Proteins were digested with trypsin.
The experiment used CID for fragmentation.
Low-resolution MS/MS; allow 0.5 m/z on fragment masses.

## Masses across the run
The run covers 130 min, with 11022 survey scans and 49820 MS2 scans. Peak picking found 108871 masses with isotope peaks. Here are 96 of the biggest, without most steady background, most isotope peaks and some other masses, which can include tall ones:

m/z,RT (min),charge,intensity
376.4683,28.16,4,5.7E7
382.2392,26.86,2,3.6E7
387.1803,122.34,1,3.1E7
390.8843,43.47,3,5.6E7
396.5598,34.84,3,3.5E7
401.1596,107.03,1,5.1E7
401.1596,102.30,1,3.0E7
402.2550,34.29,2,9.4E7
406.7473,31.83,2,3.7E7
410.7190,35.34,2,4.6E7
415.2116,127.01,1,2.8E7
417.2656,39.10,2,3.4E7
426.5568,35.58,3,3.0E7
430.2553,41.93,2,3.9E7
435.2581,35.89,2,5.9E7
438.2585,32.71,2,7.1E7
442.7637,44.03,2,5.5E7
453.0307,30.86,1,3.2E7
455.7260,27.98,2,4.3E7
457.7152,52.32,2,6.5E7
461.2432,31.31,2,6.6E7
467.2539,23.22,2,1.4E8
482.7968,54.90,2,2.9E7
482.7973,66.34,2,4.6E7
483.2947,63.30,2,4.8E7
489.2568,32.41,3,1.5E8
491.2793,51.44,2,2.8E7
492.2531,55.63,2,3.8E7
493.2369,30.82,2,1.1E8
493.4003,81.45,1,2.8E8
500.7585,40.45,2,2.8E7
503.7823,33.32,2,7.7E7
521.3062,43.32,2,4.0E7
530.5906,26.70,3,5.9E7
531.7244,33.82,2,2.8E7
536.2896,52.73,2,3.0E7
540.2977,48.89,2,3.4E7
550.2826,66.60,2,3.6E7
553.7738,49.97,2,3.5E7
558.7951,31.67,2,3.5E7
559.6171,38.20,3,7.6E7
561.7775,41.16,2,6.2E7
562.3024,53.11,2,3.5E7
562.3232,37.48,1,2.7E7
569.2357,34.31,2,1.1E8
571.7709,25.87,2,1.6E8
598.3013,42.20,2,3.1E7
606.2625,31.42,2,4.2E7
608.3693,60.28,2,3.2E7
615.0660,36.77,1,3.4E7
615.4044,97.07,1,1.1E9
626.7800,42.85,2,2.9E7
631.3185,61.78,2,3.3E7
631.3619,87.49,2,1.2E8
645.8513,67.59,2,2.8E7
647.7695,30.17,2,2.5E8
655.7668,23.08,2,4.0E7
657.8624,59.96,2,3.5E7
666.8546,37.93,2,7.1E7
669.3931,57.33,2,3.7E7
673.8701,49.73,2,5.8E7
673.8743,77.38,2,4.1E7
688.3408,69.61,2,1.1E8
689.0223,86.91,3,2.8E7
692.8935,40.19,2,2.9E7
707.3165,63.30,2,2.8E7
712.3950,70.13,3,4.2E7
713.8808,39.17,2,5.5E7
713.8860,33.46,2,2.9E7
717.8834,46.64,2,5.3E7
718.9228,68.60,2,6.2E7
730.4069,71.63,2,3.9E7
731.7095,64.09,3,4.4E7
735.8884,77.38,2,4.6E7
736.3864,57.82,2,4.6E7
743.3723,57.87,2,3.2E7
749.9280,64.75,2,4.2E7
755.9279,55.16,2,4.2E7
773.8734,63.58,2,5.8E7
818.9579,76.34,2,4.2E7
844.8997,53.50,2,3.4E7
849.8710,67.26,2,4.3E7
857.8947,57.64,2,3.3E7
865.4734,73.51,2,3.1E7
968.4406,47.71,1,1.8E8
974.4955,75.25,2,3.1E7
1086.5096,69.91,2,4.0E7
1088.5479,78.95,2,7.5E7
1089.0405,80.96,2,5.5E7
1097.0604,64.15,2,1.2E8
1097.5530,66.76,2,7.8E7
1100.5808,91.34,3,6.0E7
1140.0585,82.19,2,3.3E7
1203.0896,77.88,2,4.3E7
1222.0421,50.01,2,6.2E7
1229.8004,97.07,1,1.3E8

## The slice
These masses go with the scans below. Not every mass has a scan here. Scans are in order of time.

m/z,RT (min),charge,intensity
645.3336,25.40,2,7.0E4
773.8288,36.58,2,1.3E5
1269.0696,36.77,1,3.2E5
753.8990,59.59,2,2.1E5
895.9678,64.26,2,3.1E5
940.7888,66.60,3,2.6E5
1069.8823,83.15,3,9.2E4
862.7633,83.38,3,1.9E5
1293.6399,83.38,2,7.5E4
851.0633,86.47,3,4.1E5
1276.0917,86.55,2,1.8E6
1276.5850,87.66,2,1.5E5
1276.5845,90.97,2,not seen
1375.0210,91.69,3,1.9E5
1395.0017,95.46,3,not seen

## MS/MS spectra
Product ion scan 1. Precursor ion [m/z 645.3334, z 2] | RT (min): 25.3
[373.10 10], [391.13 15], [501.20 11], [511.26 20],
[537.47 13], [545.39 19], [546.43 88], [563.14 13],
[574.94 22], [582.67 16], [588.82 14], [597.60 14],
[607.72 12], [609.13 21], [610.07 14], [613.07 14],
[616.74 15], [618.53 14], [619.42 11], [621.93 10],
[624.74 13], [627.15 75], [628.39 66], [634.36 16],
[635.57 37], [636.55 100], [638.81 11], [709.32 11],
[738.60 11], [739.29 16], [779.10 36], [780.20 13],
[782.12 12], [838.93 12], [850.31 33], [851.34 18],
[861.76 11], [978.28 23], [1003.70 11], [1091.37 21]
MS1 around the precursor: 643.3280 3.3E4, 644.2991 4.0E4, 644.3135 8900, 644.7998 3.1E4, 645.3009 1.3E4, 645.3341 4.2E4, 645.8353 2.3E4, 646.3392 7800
Peak labels:
y5: 563.14
y7 +SE: 779.10
y8 +A: 850.31
y9 +Q: 978.28
y10 +I: 1091.37
y10^2: 546.43
b5: 511.26
b7-18: 709.32
parent-18^2: 636.55
y7+i: 780.20
y8+i: 851.34
Ranked matches:
- VVIQASESEAEK, 90%

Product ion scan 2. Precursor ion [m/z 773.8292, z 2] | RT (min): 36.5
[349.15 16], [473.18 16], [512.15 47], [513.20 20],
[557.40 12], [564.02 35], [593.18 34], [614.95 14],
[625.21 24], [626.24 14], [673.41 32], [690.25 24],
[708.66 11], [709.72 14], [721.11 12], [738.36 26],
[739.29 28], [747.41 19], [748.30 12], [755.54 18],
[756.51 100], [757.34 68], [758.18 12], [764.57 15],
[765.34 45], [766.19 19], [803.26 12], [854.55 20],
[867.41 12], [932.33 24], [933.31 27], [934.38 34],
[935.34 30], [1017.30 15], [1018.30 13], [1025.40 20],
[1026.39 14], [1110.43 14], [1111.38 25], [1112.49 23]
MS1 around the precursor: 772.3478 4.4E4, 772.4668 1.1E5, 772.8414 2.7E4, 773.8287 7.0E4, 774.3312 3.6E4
Peak labels:
y3 +DSK: 349.15
y4 +Y: 512.15
y5 +L: 625.21
y6 +L: 738.36
y7 +E: 867.41
y9 +GT: 1025.40
y10^2 +C[Carbamidomethyl]: 593.18
b9-18: 1017.30
y9+i: 1026.39
Ranked matches:
- C[Carbamidomethyl]SNC[Carbamidomethyl]GTELLYDSK, 99%

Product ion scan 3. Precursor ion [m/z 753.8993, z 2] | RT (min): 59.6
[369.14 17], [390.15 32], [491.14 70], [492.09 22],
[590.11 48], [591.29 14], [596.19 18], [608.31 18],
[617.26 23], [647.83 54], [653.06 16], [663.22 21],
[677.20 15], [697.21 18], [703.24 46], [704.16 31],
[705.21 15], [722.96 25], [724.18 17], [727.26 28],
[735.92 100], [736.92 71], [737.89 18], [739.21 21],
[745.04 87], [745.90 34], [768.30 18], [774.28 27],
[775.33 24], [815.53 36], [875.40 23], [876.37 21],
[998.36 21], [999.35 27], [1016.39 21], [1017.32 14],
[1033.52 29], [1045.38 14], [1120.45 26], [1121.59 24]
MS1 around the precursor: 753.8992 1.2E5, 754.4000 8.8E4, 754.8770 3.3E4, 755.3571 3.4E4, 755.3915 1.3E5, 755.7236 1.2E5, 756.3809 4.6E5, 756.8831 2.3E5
Peak labels:
y4: 390.15
y5 +T: 491.14
y6 +V: 590.11
y7 +L: 703.24
y8 +A: 774.28
y9 +T: 875.40
y11 +GT: 1033.52
y12 +S: 1120.45
y13^2 +L: 617.26
b10: 1016.39
b3-18: 369.14
b10-18: 998.36
parent-18^2: 745.04
y5+i: 492.09
y6+i: 591.29
b10+i: 1017.32
Ranked matches:
- WSLSGTTALVTGGTR, 99%

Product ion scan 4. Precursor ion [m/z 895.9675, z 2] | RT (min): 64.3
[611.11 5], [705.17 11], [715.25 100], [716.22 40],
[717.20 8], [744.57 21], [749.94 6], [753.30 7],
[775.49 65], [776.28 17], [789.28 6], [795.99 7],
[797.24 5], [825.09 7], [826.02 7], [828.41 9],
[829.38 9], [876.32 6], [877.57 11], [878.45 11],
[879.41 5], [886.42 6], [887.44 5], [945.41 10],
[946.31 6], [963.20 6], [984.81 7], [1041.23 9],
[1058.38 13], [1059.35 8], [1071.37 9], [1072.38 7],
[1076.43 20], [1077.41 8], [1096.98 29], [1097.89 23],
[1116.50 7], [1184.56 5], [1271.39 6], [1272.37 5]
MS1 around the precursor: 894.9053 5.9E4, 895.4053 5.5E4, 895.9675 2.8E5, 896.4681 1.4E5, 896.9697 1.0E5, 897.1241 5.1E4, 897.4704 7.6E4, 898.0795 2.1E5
Peak labels:
y6: 715.25
y7 +I: 828.41
y9 +DQ: 1071.37
y10 +L: 1184.56
y14^2: 795.99
b9: 963.20
b10 +I: 1076.43
b9-18: 945.41
b10-18: 1058.38
y6+i: 716.22
y9+i: 1072.38
b10+i: 1077.41
Ranked matches:
- LSVGYSLDQIPNDITR, 90%

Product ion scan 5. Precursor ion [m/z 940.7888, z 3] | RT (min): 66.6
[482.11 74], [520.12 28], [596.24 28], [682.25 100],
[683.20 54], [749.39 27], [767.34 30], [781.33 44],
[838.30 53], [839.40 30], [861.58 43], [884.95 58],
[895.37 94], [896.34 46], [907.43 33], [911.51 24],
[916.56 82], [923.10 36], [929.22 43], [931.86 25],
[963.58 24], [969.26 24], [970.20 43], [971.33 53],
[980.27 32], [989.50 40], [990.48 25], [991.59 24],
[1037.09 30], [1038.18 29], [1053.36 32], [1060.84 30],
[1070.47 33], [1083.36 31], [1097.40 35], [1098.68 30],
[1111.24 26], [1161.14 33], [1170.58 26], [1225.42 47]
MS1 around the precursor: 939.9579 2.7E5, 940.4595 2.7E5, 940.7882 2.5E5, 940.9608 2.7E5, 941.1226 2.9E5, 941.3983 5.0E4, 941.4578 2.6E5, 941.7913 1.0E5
Peak labels:
y4: 482.11
y6 +SI: 682.25
y7 +V: 781.33
y8 +G: 838.30
y9 +G: 895.37
y11 +GT: 1053.36
y13 +GD: 1225.42
y19^2: 916.56
y20^2 +Q: 980.27
y21^2 +L: 1037.09
b8: 989.50
b18^2: 963.58
b21^2 +GGV: 1070.47
b21-18^2: 1060.84
y6+i: 683.20
y8+i: 839.40
y9+i: 896.34
b8+i: 990.48
Ranked matches:
- IIKDFMLQGGDFTEGDGTGGVSIYGSR, 90%

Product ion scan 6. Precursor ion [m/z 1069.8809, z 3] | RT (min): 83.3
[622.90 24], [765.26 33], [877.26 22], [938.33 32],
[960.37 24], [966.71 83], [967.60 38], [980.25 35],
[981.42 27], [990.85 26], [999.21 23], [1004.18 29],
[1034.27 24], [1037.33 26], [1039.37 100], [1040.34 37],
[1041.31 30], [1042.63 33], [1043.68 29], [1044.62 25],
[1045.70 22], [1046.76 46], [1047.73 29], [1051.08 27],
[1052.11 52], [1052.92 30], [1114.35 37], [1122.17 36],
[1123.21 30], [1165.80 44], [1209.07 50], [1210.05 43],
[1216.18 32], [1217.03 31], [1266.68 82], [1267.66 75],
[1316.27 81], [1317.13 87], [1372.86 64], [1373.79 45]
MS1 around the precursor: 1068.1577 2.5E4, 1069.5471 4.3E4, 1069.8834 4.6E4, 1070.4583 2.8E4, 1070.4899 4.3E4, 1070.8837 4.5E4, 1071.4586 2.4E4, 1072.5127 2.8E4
Peak labels:
y16^2: 938.33
y17^2 +G: 966.71
y20^2 +DPV: 1122.17
y21^2 +S: 1165.80
y22^2 +S: 1209.07
y23^2 +D: 1266.68
y24^2 +V: 1316.27
y25^2 +I: 1372.86
b8: 877.26
b21^2: 1114.35
Ranked matches:
- YDAIIVDSSDPVGPAQELVEKPFFETIAR via the M+1 peak, 90%

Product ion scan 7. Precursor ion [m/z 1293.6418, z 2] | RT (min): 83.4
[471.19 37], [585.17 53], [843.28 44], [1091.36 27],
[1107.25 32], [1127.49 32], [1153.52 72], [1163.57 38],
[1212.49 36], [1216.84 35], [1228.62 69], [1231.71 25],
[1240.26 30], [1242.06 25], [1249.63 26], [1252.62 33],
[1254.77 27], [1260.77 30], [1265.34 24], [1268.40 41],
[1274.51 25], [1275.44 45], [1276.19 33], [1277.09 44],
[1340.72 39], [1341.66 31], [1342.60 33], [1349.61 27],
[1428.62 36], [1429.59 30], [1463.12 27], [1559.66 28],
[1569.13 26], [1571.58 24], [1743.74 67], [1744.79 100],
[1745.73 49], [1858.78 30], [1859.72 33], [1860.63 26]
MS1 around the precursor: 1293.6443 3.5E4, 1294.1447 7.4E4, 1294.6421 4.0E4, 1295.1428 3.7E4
Peak labels:
y4: 471.19
y5 +N: 585.17
y10: 1153.52
y13 +SGM: 1428.62
y14 +M: 1559.66
y16 +PS: 1743.74
y17 +D: 1858.78
b8: 843.28
a13: 1274.51
y13+i: 1429.59
y17+i: 1859.72
Ranked matches:
- LGNALMQDPSMSGMLENLVNPVQK, 90%

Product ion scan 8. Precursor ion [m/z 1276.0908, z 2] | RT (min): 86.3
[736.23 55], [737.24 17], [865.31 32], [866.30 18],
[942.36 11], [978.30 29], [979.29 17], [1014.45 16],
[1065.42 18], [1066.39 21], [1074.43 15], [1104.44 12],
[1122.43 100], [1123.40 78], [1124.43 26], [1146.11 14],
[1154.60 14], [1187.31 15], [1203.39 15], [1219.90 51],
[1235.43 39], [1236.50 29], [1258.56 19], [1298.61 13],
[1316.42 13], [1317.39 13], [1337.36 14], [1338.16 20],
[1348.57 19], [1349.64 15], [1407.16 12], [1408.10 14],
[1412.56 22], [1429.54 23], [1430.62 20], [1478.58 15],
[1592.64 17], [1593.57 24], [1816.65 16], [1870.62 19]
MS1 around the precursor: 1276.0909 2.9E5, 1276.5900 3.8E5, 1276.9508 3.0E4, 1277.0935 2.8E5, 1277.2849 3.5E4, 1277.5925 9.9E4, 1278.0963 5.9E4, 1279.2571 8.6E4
Peak labels:
y7: 736.23
y8 +E: 865.31
y9 +L: 978.30
y10 +S: 1065.42
y11 +G: 1122.43
y12 +L: 1235.43
y13 +L: 1348.57
y15 +DE: 1592.64
y21^2: 1154.60
b10: 1074.43
b11 +E: 1203.39
b12 +L: 1316.42
b13 +L: 1429.54
y11-18: 1104.44
b9-17: 942.36
b13-17: 1412.56
y7+i: 737.24
y8+i: 866.30
y9+i: 979.29
y11+i: 1123.40
y12+i: 1236.50
y13+i: 1349.64
b13+i: 1430.62
Ranked matches:
- SGVFGAYNYDELLGSLEGNEGFGR, 90%

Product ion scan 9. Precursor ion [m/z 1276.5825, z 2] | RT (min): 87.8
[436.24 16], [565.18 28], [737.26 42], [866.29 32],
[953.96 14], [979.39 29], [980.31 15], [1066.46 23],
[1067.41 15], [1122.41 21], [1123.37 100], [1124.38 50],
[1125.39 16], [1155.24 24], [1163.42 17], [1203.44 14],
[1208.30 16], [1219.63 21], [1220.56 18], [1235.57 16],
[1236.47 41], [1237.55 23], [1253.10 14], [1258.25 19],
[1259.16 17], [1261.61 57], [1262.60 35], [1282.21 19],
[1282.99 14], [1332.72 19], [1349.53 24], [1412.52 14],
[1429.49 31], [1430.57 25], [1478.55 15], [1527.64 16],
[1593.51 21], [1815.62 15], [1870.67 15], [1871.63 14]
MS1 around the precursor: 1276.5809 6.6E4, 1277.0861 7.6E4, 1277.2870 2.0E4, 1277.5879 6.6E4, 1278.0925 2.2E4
Peak labels:
y4: 436.24
y5 +E: 565.18
y7 +GN[Deamidated]: 737.26
y8 +E: 866.29
y9 +L: 979.39
y10 +S: 1066.46
y11 +G: 1123.37
y12 +L: 1236.47
y13 +L: 1349.53
y14 +E: 1478.55
y15 +D: 1593.51
y17 +NY: 1870.67
y21^2: 1155.24
b11: 1203.44
b13 +LL: 1429.49
b17: 1815.62
b13-17: 1412.52
y9+i: 980.31
y10+i: 1067.41
y11+i: 1124.38
y12+i: 1237.55
b13+i: 1430.57
y17+i: 1871.63
Ranked matches:
- SGVFGAYNYDELLGSLEGN[Deamidated]EGFGR, 95%

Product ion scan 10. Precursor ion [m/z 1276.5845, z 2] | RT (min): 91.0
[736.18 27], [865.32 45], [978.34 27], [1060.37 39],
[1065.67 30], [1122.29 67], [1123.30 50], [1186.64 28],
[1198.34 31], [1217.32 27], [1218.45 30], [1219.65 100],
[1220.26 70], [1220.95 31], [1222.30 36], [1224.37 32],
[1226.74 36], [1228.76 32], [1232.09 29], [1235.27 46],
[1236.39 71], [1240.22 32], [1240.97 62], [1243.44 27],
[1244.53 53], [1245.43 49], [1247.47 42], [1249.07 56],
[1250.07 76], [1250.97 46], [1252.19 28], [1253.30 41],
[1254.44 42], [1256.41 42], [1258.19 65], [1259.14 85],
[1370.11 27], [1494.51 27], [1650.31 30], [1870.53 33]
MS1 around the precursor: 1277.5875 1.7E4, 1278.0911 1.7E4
Relative to scan 8, the neutral mass is about 0.99 Da heavier. Recurring here: that scan's y7, y8, y9, y11 and y12.
Peak labels:
y7: 736.18
y8 +E: 865.32
y9 +L: 978.34
y11 +GS: 1122.29
y12 +L: 1235.27
y17: 1870.53
y12-18: 1217.32
y11+i: 1123.30
Ranked matches:
- SGVFGAYN[Deamidated]YDELLGSLEGNEGFGR, 75%

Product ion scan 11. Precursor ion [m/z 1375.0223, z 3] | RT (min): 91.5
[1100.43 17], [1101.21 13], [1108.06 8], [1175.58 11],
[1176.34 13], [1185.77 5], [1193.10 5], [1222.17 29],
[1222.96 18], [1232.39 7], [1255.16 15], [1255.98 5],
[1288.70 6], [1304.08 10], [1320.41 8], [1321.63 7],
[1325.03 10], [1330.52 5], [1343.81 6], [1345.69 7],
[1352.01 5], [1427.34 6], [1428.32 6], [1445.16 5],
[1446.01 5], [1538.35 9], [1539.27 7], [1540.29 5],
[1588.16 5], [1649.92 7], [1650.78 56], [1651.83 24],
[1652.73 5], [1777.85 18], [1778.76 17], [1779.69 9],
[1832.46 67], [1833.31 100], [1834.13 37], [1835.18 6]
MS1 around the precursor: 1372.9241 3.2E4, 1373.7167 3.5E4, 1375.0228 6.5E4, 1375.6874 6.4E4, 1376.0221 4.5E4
Peak labels:
y23^2: 1175.58
y24^2 +I: 1232.39
y25^2 +L: 1288.70
y28^2 +AEL: 1445.16
y30^2 +SV: 1538.35
y35^2: 1832.46
y35^3: 1222.17
y36^3 +V: 1255.16
y37^3 +F: 1304.08
Ranked matches:
- VIFVPDYNVSVAELLIPASELSQHISTAGM[Oxidation]EASGTSNMK via the M+1 peak, 35%
- VIFVPDYNVSVAELLIPASELSQHISTAGMEASGTSNM[Oxidation]K via the M+1 peak, 25%
These differ only in where the modification sits.

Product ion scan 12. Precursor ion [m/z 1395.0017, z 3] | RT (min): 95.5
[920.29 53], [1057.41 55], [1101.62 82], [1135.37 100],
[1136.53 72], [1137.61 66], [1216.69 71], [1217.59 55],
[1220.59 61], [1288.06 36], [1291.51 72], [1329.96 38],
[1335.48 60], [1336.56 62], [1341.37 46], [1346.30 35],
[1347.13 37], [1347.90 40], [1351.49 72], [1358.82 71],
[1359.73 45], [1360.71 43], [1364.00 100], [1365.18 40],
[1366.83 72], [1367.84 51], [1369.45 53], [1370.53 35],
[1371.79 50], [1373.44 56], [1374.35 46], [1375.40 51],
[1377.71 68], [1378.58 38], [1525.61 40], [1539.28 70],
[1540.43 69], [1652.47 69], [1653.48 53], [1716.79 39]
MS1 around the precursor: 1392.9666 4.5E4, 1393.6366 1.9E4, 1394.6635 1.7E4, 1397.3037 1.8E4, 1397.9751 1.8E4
Peak labels:
y12: 1335.48
y14 +FG: 1539.28
y15 +I: 1652.47
b9: 920.29
b12 +SGA: 1135.37
b23^2: 1216.69
b12+i: 1136.53
y12+i: 1336.56
y14+i: 1540.43
y15+i: 1653.48
Ranked matches:
- LQQDPPAGISGAPQDNNIMLWNAVIFGPDDTPWDGGTFK, 60%

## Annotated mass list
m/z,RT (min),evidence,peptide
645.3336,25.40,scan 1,VVIQASESEAEK
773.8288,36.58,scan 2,C[Carbamidomethyl]SNC[Carbamidomethyl]GTELLYDSK
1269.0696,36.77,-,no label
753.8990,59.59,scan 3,WSLSGTTALVTGGTR
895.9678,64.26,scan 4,LSVGYSLDQIPNDITR
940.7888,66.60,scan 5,IIKDFMLQGGDFTEGDGTGGVSIYGSR
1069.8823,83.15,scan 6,YDAIIVDSSDPVGPAQELVEKPFFETIAR via the M+1 peak
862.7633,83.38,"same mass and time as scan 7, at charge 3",LGNALMQDPSMSGMLENLVNPVQK
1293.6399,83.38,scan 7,LGNALMQDPSMSGMLENLVNPVQK
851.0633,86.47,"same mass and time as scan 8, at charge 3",SGVFGAYNYDELLGSLEGNEGFGR
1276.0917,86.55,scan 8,SGVFGAYNYDELLGSLEGNEGFGR
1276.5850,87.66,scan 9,SGVFGAYNYDELLGSLEGN[Deamidated]EGFGR
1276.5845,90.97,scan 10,SGVFGAYN[Deamidated]YDELLGSLEGNEGFGR (uncertain)
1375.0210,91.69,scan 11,VIFVPDYNVSVAELLIPASELSQHISTAGM[Oxidation]EASGTSNMK via the M+1 peak (only a guess)
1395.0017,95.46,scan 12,LQQDPPAGISGAPQDNNIMLWNAVIFGPDDTPWDGGTFK (uncertain)